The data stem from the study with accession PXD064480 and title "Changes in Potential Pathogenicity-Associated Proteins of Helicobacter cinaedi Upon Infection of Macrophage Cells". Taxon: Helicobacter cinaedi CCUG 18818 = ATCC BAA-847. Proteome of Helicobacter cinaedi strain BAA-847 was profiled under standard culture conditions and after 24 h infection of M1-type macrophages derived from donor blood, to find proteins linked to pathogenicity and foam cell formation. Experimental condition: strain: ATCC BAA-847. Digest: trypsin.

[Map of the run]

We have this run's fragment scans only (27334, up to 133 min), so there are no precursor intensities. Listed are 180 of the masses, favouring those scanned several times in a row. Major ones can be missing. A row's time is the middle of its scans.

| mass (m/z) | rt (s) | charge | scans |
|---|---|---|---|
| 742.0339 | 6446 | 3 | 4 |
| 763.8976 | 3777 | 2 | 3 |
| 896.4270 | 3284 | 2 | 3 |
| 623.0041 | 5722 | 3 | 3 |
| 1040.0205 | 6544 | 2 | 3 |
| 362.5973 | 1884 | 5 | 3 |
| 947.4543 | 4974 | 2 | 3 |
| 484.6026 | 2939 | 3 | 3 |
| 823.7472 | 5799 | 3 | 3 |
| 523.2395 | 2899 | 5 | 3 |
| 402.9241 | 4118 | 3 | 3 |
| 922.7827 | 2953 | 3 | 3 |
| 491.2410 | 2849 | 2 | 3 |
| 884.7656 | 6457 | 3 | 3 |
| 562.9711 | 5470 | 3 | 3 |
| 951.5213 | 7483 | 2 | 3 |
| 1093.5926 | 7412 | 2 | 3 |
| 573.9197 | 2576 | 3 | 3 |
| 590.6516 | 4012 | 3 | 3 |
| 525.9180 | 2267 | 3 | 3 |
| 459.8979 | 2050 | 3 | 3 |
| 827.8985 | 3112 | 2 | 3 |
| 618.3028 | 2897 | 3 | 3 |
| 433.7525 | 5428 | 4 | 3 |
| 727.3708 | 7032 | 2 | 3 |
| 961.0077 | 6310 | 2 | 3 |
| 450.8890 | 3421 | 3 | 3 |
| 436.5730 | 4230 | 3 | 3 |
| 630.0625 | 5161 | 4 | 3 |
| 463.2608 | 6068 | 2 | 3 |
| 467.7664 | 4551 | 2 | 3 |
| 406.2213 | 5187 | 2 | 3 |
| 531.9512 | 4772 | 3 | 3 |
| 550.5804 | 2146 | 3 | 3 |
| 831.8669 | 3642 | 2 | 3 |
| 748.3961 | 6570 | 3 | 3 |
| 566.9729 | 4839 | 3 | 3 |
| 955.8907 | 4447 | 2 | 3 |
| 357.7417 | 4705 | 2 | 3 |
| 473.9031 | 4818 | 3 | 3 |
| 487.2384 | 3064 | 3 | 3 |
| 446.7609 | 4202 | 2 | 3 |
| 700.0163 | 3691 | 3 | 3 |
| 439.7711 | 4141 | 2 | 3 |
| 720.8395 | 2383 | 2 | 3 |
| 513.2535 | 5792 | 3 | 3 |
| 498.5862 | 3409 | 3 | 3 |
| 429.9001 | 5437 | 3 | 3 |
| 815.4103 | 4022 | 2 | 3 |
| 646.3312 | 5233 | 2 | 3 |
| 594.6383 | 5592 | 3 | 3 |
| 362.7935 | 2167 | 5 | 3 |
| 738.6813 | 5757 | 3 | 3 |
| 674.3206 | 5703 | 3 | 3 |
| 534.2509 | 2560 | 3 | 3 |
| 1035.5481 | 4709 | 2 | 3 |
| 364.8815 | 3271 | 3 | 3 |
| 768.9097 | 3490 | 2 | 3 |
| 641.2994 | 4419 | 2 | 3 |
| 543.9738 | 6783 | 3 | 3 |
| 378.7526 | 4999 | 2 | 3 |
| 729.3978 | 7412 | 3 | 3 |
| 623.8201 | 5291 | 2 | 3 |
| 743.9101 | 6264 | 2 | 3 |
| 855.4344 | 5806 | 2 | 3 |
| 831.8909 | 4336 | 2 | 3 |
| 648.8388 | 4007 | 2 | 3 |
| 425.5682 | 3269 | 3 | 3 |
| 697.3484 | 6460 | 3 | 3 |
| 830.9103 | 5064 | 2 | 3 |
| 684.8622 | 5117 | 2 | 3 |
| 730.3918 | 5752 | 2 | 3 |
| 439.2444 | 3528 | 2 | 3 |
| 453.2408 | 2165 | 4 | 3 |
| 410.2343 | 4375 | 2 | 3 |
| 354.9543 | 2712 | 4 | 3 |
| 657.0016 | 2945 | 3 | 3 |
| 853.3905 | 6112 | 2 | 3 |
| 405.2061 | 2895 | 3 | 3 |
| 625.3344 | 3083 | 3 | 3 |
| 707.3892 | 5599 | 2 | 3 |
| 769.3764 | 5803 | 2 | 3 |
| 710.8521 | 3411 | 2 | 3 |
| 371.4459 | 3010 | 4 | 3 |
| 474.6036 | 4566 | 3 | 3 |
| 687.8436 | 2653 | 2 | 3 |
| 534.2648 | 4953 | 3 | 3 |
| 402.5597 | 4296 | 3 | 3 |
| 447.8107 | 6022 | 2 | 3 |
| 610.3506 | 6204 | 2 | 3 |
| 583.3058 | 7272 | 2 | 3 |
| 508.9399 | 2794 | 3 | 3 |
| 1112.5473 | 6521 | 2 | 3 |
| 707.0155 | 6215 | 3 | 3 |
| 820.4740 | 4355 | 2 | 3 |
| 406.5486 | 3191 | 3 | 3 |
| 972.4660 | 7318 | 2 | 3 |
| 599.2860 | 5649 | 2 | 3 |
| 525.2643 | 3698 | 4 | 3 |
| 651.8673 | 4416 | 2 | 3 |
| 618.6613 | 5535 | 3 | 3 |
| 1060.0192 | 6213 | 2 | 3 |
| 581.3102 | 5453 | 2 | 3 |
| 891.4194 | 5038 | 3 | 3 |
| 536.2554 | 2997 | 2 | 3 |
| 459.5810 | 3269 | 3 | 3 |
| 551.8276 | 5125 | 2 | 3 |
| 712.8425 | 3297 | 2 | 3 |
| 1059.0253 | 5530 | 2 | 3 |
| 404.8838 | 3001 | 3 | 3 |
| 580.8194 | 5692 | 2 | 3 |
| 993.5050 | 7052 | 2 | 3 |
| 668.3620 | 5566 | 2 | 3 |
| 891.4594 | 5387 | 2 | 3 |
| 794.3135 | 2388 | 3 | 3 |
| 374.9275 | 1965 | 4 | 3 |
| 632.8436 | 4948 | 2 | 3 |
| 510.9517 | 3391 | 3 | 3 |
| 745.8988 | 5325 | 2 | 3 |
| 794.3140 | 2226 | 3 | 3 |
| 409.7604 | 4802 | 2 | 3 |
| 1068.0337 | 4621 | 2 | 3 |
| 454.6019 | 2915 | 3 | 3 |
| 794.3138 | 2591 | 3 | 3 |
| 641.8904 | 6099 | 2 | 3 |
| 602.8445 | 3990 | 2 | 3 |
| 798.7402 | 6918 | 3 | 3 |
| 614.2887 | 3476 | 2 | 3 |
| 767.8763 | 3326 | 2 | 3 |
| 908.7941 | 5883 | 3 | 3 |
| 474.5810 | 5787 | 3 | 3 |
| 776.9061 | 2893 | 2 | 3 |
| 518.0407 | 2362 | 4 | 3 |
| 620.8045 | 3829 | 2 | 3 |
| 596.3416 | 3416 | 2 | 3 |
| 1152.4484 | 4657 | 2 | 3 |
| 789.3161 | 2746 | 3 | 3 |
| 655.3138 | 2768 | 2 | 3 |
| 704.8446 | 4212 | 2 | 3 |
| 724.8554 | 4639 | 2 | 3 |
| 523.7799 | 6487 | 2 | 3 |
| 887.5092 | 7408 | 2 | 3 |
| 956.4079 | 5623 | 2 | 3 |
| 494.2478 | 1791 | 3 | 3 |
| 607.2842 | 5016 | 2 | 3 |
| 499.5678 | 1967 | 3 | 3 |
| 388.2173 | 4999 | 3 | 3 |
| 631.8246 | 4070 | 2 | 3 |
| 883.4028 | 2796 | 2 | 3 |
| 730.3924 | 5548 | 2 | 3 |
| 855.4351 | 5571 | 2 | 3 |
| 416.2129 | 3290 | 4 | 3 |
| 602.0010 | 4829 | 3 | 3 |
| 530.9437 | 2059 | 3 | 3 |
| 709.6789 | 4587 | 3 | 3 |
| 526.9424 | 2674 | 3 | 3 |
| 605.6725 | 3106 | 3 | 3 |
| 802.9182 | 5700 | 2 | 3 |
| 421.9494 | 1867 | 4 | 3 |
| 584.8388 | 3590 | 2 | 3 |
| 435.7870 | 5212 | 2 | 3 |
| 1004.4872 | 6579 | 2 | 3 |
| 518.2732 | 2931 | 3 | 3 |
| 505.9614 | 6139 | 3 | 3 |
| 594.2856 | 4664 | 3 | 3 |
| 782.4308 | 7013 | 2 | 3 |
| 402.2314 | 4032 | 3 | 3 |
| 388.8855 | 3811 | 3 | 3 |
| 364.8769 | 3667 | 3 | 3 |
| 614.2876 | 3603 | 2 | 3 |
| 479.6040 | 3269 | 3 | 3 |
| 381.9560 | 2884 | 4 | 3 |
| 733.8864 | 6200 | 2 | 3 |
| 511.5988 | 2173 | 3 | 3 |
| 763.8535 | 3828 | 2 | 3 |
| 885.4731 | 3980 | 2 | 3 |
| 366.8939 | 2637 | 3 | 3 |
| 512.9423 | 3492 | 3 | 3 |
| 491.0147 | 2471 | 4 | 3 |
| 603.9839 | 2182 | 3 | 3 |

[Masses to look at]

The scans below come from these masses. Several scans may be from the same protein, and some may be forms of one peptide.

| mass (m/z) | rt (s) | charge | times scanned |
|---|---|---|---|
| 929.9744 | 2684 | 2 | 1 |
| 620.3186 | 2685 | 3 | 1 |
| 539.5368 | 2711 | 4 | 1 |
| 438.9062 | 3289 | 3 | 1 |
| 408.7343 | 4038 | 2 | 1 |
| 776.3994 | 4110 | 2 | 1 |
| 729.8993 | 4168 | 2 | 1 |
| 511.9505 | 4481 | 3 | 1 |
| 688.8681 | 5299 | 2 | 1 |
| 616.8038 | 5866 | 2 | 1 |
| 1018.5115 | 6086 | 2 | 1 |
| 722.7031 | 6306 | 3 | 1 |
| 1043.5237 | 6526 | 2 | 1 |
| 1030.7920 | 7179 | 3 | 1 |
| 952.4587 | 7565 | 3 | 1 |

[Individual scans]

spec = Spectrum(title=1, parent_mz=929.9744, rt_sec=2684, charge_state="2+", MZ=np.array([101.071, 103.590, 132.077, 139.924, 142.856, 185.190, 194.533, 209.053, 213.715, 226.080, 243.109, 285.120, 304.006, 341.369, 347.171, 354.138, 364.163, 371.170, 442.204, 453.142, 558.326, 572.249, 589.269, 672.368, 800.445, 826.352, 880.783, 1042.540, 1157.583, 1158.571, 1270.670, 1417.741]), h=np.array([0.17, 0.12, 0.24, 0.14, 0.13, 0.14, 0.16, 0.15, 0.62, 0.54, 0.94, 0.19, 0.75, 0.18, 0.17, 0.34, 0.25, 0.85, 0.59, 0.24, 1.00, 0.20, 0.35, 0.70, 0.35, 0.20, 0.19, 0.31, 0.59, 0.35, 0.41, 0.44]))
Plausible peptides:
* NQQAFIDNQKNPNSIK (90%)
Source protein: Metallopeptidase (HCBAA847_1911, A0AAI8MP15)
Assignments: 558.326 is y5; 672.368 is y6; 1157.583 is y10; 1270.670 is y11; 1417.741 is y12; 243.109 is b2; 371.170 is b3; 442.204 is b4; 589.269 is b5; 226.080 is b2-NH3; 354.138 is b3-NH3; 572.249 is b5-NH3; 347.171 is int(QAF); 101.071 is imm. Q

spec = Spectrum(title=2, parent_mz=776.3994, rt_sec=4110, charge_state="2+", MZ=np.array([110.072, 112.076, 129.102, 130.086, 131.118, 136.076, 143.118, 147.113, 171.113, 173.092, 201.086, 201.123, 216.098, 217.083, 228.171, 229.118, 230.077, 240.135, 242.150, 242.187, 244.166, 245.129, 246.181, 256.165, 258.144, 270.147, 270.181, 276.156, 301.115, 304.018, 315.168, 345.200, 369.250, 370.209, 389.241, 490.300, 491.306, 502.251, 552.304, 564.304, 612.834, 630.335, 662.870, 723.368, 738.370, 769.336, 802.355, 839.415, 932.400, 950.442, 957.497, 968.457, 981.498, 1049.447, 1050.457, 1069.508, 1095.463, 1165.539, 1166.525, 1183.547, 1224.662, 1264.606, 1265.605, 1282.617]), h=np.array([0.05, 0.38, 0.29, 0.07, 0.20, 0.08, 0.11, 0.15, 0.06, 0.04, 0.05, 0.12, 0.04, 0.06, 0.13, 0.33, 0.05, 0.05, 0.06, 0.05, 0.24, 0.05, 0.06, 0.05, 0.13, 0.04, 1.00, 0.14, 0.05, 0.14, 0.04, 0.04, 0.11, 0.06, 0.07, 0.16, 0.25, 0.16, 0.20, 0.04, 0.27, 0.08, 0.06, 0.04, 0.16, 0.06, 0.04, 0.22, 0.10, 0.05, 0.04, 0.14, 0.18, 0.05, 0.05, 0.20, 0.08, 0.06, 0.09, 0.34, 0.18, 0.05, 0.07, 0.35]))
Plausible peptides: unknown

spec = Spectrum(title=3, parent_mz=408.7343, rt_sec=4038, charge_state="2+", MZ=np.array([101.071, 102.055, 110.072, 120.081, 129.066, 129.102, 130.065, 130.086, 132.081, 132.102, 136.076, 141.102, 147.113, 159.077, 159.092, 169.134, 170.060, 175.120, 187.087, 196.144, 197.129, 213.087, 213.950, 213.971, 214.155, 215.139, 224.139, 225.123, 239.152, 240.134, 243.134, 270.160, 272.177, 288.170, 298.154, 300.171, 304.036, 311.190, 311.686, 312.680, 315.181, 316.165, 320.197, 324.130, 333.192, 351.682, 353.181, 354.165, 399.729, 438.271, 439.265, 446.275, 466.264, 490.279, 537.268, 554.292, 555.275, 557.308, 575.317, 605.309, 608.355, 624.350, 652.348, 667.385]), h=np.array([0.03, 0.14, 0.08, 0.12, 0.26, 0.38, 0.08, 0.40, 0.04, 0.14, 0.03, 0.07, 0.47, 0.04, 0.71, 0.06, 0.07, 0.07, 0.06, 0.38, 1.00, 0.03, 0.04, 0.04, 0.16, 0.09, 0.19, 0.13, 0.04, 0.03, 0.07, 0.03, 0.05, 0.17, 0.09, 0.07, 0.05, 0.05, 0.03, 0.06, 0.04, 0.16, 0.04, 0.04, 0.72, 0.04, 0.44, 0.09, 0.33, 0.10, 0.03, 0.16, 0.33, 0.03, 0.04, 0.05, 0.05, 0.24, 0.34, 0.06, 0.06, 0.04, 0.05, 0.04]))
Plausible peptides: unidentified

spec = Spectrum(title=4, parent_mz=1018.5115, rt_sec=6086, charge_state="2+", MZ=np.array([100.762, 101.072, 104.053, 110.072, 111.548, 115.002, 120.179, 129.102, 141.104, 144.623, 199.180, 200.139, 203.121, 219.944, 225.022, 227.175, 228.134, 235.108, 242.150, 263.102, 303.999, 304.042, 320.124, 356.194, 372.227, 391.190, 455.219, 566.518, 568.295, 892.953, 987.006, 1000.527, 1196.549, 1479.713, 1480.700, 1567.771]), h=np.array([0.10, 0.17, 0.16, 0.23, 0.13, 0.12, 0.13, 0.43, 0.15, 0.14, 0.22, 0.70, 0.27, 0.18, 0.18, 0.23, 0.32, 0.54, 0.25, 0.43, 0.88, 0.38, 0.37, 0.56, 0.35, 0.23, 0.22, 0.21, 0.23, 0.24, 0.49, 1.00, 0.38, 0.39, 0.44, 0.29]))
Plausible peptides:
* NIQLSPSVVYGDENFPQK picked at isotope +1 (75%)
* other (25%)
Source protein: Uncharacterized protein (HCBAA847_1479, A0AAI8MN74), if the peptide is right
Assignments: 372.227 is y3; 1196.549 is y10; 1479.713 is y13; 228.134 is b2; 356.194 is b3; 129.102 is y1-H2O; 200.139 is a2; 101.072 is imm. Q

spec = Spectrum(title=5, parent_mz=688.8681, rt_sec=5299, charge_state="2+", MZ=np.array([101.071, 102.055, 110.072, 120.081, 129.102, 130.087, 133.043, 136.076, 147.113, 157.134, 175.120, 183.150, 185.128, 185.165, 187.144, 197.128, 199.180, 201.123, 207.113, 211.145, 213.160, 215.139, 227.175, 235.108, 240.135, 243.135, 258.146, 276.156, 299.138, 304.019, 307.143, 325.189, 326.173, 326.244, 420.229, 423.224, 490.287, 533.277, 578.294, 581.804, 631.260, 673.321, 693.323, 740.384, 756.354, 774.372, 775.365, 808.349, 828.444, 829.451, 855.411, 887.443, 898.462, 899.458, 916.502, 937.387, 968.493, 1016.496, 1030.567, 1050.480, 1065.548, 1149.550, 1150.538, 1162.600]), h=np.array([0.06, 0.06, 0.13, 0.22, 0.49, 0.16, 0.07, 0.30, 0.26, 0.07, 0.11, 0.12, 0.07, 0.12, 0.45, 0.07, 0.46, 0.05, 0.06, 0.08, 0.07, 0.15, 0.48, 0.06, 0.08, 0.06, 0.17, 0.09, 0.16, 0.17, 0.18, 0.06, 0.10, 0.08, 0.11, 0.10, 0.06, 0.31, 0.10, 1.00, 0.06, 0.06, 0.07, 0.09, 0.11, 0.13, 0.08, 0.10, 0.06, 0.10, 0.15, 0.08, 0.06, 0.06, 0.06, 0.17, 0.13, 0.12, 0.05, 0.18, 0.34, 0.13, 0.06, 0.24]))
Plausible peptides:
* TIPPLDSYTIEK (99%)
Source protein: Metallopeptidase (HCBAA847_1911, A0AAI8MP15)
Assignments: 147.113 is y1; 276.156 is y2; 490.287 is y4; 740.384 is y6; 855.411 is y7; 968.493 is y8; 1065.548 is y9; 533.277 is y9++; 1162.600 is y10; 581.804 is y10++; 215.139 is b2; 129.102 is y1-H2O; 130.087 is y1-NH3; 258.146 is y2-H2O; 197.128 is b2-H2O; 187.144 is a2; 183.150 is int(IP-CO); 211.145 is int(IP); 243.135 is int(IE); 326.173 is int(PLD); 423.224 is int(PPLD); 673.321 is int(PPLDSY); 102.055 is imm. E; 136.076 is imm. Y

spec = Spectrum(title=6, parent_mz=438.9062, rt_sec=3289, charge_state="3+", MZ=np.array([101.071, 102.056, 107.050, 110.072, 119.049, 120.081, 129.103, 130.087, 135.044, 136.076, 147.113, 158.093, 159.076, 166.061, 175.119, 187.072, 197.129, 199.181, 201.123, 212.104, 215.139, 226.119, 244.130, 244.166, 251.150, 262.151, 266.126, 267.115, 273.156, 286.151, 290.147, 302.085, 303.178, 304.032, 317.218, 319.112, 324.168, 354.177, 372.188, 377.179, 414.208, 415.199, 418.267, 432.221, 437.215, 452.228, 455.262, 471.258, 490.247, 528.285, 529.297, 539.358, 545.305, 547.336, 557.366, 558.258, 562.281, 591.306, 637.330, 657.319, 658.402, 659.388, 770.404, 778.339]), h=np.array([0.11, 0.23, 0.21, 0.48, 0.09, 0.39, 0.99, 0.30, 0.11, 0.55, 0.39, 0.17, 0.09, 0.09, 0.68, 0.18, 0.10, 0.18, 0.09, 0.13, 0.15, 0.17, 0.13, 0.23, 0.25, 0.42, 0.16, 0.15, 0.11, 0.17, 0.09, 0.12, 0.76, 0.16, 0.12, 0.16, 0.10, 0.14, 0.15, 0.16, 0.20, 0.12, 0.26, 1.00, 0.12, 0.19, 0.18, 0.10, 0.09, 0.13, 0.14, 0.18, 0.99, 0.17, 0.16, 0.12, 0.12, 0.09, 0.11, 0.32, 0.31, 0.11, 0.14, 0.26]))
Plausible peptides:
* DKQVGELLEQR (99%)
Source protein: Uncharacterized protein (HCBAA847_1479, A0AAI8MN74)
Assignments: 175.119 is y1; 303.178 is y2; 432.221 is y3; 545.305 is y4; 273.156 is y4++; 244.130 is b2; 372.188 is b3; 471.258 is b4; 657.319 is b6; 770.404 is b7; 158.093 is y1-NH3; 286.151 is y2-NH3; 414.208 is y3-H2O; 415.199 is y3-NH3; 226.119 is b2-H2O; 354.177 is b3-H2O; 562.281 is b10-NH3++; 101.071 is imm. Q; 102.056 is imm. E

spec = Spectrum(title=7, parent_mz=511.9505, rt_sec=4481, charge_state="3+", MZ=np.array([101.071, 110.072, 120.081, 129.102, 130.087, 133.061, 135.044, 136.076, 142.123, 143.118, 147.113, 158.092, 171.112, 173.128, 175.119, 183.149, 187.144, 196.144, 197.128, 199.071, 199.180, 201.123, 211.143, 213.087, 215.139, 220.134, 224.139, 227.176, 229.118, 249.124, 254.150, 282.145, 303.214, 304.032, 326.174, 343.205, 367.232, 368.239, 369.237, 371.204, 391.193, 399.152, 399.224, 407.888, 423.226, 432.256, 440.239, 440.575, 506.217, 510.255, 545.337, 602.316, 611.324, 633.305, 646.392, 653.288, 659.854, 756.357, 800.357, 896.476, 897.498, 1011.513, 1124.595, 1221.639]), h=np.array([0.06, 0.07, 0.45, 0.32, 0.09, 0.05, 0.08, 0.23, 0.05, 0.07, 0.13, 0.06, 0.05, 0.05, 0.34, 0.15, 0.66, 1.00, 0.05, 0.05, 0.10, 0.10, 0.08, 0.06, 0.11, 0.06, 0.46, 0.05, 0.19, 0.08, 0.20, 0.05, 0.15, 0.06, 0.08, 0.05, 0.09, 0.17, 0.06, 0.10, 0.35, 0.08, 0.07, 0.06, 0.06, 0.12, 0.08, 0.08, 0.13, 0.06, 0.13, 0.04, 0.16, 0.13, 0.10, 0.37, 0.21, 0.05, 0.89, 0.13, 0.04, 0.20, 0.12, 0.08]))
Plausible peptides:
* TIPPLDSYTIEKR picked at isotope +1 (99%)
Source protein: Metallopeptidase (HCBAA847_1911, A0AAI8MP15)
Assignments: 175.119 is y1; 303.214 is y2; 432.256 is y3; 545.337 is y4; 646.392 is y5; 896.476 is y7; 1011.513 is y8; 1124.595 is y9; 1221.639 is y10; 611.324 is y10++; 407.888 is y10+++; 659.854 is y11++; 215.139 is b2; 158.092 is y1-NH3; 440.239 is y7-NH3++; 602.316 is y10-H2O++; 197.128 is b2-H2O; 187.144 is a2; 326.174 is int(PLD); 423.226 is int(PPLD); 510.255 is int(PPLDS); 136.076 is imm. Y

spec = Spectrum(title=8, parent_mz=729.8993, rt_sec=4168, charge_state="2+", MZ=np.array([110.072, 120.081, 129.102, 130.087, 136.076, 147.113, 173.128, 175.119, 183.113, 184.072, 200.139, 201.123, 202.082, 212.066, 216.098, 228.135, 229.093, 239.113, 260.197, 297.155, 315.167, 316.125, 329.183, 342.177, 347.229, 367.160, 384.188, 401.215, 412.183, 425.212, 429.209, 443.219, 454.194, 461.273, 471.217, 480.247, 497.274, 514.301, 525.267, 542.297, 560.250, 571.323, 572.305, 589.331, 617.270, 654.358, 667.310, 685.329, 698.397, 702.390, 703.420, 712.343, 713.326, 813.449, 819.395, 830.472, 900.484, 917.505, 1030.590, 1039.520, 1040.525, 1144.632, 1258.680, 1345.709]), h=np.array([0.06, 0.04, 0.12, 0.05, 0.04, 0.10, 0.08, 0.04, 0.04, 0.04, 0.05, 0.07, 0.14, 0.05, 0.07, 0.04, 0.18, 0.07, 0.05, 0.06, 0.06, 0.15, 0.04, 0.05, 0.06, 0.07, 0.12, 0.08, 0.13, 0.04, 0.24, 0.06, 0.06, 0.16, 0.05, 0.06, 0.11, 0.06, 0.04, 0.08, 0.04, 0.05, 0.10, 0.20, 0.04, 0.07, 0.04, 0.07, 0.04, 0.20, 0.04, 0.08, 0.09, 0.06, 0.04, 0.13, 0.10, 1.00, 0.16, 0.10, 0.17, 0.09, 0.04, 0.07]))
Plausible peptides:
* ISNNISQIQNSIK (99%)
Source protein: Metallopeptidase (HCBAA847_1911, A0AAI8MP15)
Assignments: 147.113 is y1; 260.197 is y2; 347.229 is y3; 461.273 is y4; 589.331 is y5; 830.472 is y7; 917.505 is y8; 1030.590 is y9; 1144.632 is y10; 1258.680 is y11; 1345.709 is y12; 201.123 is b2; 315.167 is b3; 429.209 is b4; 542.297 is b5; 129.102 is y1-H2O; 130.087 is y1-NH3; 571.323 is y5-H2O; 572.305 is y5-NH3; 813.449 is y7-NH3; 900.484 is y8-NH3; 183.113 is b2-H2O; 297.155 is b3-H2O; 412.183 is b4-NH3; 525.267 is b5-NH3; 173.128 is a2; 401.215 is a4; 514.301 is a5; 184.072 is int(SN-H2O); 200.139 is int(NI-CO); 202.082 is int(SN); 216.098 is int(SQ); 228.135 is int(NI); 229.093 is int(NN); 316.125 is int(SNN); 329.183 is int(ISQ); 342.177 is int(NNI)

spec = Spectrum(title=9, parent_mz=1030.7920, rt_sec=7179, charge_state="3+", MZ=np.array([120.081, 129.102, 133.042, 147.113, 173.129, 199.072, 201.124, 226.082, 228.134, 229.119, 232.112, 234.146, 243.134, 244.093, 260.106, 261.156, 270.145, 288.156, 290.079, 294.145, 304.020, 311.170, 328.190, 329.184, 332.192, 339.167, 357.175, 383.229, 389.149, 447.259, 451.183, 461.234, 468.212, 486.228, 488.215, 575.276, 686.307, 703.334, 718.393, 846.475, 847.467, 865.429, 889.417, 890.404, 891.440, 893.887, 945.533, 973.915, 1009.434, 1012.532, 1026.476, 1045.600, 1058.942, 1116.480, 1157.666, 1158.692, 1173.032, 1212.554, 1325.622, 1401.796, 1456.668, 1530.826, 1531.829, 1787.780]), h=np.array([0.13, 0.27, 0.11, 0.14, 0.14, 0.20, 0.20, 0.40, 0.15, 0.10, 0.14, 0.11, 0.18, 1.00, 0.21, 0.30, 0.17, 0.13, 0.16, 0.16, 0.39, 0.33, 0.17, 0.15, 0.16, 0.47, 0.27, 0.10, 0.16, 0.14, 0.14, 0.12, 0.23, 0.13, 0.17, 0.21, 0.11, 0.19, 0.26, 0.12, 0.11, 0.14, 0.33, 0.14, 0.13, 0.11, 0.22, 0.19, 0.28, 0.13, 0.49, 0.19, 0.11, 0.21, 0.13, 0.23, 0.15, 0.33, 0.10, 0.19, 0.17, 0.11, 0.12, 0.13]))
Plausible peptides: no peptide assigned

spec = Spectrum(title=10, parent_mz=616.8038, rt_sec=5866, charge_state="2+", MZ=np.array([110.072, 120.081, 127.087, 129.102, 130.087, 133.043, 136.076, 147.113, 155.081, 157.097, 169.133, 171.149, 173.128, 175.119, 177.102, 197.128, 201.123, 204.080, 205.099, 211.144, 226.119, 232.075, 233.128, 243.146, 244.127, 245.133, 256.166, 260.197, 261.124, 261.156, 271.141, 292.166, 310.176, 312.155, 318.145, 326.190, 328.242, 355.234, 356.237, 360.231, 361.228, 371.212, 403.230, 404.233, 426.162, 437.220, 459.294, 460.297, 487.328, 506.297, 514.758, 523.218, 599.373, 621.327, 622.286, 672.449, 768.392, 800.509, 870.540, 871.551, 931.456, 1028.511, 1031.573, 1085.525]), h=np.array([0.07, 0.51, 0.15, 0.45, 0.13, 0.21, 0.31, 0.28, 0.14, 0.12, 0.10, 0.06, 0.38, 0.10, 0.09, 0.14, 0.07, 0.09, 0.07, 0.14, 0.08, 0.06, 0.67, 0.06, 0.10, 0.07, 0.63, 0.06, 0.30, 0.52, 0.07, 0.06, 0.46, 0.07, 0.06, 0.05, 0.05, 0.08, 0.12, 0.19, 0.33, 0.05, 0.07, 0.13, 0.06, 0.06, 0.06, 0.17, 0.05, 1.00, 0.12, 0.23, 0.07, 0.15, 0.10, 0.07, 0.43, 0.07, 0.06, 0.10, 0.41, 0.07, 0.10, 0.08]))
Plausible peptides:
* FGPYFDPVYK (99%)
Source protein: Metallopeptidase (HCBAA847_1911, A0AAI8MP15)
Assignments: 147.113 is y1; 310.176 is y2; 506.297 is y4; 621.327 is y5; 768.392 is y6; 931.456 is y7; 1028.511 is y8; 514.758 is y8++; 1085.525 is y9; 205.099 is b2; 129.102 is y1-H2O; 130.087 is y1-NH3; 292.166 is y2-H2O; 177.102 is a2; 312.155 is int(DPV); 318.145 is int(GPY); 523.218 is int(PYFD); 120.081 is imm. F; 136.076 is imm. Y

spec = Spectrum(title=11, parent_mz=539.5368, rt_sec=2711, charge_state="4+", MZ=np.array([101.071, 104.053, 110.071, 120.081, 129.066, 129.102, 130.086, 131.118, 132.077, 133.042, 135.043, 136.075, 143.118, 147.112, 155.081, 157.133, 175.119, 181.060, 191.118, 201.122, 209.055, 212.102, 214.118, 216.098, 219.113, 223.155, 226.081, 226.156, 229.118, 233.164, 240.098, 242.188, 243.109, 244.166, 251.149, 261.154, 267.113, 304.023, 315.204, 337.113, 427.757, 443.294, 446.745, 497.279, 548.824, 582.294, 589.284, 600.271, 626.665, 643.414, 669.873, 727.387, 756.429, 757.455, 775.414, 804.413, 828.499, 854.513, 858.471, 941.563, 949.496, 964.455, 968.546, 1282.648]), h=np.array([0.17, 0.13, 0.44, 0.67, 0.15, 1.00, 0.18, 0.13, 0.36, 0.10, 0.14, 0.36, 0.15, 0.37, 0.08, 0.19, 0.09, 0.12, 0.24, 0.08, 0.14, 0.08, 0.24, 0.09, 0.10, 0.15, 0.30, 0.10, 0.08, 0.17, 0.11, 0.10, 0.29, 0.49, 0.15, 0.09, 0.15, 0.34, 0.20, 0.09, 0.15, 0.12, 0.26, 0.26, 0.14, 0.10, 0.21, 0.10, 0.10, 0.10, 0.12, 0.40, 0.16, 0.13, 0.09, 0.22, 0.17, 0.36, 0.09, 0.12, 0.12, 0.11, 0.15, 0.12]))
Compared with scan 1, this peptide measures about 296.18 Da heavier. Recurring here: scan 1's b2. Shifted by that mass: that scan's y5 to 854.513 (y8 here), y6 to 968.546 (y9 here).
Plausible peptides:
* NQQAFIDNQKNPNSIKAPK (99%)
Source protein: Metallopeptidase (HCBAA847_1911, A0AAI8MP15)
Assignments: 147.112 is y1; 244.166 is y2; 315.204 is y3; 443.294 is y4; 643.414 is y6; 757.455 is y7; 854.513 is y8; 427.757 is y8++; 968.546 is y9; 548.824 is y10++; 669.873 is y12++; 727.387 is y13++; 243.109 is b2; 589.284 is b5; 129.102 is y1-H2O; 130.086 is y1-NH3; 226.156 is y2-H2O; 775.414 is y14-NH3++; 226.081 is b2-NH3; 101.071 is imm. Q; 120.081 is imm. F

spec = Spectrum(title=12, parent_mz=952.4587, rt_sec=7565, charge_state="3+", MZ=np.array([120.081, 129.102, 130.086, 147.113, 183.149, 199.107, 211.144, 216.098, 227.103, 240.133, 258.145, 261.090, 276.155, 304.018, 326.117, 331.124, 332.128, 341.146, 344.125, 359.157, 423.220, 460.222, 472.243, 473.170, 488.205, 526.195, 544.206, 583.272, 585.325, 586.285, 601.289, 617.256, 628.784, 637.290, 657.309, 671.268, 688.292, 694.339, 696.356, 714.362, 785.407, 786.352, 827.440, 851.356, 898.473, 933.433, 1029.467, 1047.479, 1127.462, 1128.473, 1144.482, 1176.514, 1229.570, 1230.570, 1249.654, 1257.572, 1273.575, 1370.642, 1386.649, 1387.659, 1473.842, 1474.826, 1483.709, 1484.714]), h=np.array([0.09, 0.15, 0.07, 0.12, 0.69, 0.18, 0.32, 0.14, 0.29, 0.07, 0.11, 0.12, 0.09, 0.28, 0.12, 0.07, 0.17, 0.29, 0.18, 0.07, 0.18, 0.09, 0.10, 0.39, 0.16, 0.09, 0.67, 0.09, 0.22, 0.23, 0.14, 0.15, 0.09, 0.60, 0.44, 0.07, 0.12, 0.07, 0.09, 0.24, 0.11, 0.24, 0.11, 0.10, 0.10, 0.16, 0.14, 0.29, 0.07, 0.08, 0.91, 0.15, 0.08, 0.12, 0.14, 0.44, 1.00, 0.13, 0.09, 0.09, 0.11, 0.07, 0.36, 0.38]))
Plausible peptides: unknown

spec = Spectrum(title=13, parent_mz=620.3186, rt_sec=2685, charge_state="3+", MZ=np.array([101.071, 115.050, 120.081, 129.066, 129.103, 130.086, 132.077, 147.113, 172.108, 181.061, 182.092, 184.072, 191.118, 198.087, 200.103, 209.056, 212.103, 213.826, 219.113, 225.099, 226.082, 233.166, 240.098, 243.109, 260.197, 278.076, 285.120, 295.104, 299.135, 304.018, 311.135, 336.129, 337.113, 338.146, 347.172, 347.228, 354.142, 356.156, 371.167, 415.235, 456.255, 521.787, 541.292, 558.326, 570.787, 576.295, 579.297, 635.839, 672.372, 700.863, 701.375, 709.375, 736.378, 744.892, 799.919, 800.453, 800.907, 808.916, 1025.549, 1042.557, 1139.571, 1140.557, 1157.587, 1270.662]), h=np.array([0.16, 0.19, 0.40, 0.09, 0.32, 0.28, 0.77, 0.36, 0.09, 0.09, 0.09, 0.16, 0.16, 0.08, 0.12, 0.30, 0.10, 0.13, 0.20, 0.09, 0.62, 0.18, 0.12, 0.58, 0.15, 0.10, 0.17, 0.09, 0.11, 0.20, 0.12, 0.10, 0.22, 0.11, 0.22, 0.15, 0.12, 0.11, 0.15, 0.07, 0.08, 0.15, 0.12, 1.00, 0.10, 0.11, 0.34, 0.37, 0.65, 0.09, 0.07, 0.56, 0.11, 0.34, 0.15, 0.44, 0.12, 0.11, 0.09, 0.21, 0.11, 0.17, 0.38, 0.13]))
Same neutral mass as scan 1, in a different charge state and at about the same time. The peaks in common include that scan's b2, b3, y5, y6, y10 and y11.
Plausible peptides:
* NQQAFIDNQKNPNSIK (99%)
Source protein: Metallopeptidase (HCBAA847_1911, A0AAI8MP15)
Assignments: 147.113 is y1; 260.197 is y2; 347.228 is y3; 558.326 is y5; 672.372 is y6; 800.453 is y7; 1042.557 is y9; 521.787 is y9++; 1157.587 is y10; 579.297 is y10++; 1270.662 is y11; 635.839 is y11++; 709.375 is y12++; 744.892 is y13++; 808.916 is y14++; 243.109 is b2; 371.167 is b3; 129.103 is y1-H2O; 130.086 is y1-NH3; 541.292 is y5-NH3; 456.255 is y8-NH3++; 1139.571 is y10-H2O; 1140.557 is y10-NH3; 570.787 is y10-NH3++; 700.863 is y12-NH3++; 736.378 is y13-NH3++; 799.919 is y14-H2O++; 225.099 is b2-H2O; 226.082 is b2-NH3; 354.142 is b3-NH3; 172.108 is int(QA-CO); 191.118 is int(AF-CO); 200.103 is int(QA); 212.103 is int(NP); 219.113 is int(AF); 299.135 is int(PNS); 347.172 is int(QAF); 101.071 is imm. Q; 120.081 is imm. F

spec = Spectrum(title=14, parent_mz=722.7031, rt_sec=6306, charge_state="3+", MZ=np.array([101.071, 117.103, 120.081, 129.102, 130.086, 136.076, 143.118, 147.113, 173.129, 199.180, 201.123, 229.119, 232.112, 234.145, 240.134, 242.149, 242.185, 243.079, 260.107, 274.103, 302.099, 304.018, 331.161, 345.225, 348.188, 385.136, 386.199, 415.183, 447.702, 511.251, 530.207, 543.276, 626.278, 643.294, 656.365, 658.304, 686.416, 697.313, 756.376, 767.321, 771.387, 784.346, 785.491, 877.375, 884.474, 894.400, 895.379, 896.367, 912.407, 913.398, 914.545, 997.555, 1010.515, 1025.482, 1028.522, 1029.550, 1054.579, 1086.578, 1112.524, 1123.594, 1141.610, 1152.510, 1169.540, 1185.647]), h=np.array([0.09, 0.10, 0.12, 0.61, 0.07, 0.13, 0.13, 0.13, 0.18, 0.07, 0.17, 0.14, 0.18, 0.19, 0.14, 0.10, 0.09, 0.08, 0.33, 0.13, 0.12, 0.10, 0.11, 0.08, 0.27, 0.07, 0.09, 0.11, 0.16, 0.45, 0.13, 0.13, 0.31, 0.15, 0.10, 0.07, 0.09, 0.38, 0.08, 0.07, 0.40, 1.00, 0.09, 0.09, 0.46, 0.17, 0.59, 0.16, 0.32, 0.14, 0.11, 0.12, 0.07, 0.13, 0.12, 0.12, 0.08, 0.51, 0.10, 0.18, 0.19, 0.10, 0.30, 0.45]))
Plausible peptides: none found

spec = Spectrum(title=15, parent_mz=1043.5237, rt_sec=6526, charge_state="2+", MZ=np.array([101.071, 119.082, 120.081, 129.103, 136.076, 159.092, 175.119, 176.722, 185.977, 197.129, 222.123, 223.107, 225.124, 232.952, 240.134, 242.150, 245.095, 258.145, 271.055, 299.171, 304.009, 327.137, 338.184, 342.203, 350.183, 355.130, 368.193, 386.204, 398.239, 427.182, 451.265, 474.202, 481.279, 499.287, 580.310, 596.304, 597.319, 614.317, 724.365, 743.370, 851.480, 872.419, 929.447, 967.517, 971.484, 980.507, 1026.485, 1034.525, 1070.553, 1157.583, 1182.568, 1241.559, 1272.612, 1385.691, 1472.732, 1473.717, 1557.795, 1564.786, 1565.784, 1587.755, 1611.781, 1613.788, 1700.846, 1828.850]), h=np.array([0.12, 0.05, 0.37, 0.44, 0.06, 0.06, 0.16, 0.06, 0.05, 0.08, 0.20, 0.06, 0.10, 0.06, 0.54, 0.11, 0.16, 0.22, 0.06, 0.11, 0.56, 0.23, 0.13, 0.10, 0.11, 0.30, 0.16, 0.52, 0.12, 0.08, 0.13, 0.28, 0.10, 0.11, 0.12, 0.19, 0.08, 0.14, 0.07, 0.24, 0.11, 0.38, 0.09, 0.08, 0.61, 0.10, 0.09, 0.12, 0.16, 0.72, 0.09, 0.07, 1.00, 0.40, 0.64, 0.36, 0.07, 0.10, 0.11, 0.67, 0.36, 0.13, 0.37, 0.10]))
Plausible peptides:
* EKQLDSIDSVVEYEIYR (99%)
Source protein: Metallopeptidase (HCBAA847_1911, A0AAI8MP15)
Assignments: 175.119 is y1; 338.184 is y2; 451.265 is y3; 580.310 is y4; 743.370 is y5; 872.419 is y6; 971.484 is y7; 1070.553 is y8; 1157.583 is y9; 1272.612 is y10; 1385.691 is y11; 1472.732 is y12; 1587.755 is y13; 1700.846 is y14; 258.145 is b2; 386.204 is b3; 499.287 is b4; 614.317 is b5; 929.447 is b8; 240.134 is b2-H2O; 368.193 is b3-H2O; 481.279 is b4-H2O; 596.304 is b5-H2O; 1034.525 is precursor-H2O++; 242.150 is int(QL); 101.071 is imm. Q; 136.076 is imm. Y

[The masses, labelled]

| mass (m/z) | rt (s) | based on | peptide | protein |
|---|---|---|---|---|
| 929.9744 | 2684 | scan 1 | NQQAFIDNQKNPNSIK | Metallopeptidase (A0AAI8MP15) |
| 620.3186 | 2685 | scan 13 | NQQAFIDNQKNPNSIK | Metallopeptidase (A0AAI8MP15) |
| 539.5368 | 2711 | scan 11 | NQQAFIDNQKNPNSIKAPK | Metallopeptidase (A0AAI8MP15) |
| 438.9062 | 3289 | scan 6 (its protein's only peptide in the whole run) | DKQVGELLEQR | Uncharacterized protein (A0AAI8MN74) (rests on one peptide) |
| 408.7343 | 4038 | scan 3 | not assigned | - |
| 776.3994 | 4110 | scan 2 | not assigned | - |
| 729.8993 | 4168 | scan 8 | ISNNISQIQNSIK | Metallopeptidase (A0AAI8MP15) |
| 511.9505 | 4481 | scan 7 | TIPPLDSYTIEKR picked at isotope +1 | Metallopeptidase (A0AAI8MP15) |
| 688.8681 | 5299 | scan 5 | TIPPLDSYTIEK | Metallopeptidase (A0AAI8MP15) |
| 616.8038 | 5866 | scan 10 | FGPYFDPVYK | Metallopeptidase (A0AAI8MP15) |
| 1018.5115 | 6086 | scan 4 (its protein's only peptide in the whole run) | NIQLSPSVVYGDENFPQK picked at isotope +1 (uncertain) | Uncharacterized protein (A0AAI8MN74), if the peptide is right (rests on one peptide) |
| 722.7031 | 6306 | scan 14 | not assigned | - |
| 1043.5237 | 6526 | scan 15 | EKQLDSIDSVVEYEIYR | Metallopeptidase (A0AAI8MP15) |
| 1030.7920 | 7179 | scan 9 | not assigned | - |
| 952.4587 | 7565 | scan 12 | not assigned | - |

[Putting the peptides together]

- Scans 1, 5, 7, 8, 10, 11, 13 and 15: 7 peptides of Metallopeptidase (HCBAA847_1911, A0AAI8MP15). These scans cover residues 126-142, 169-181, 244-262 and 281-303 of its 403 residues.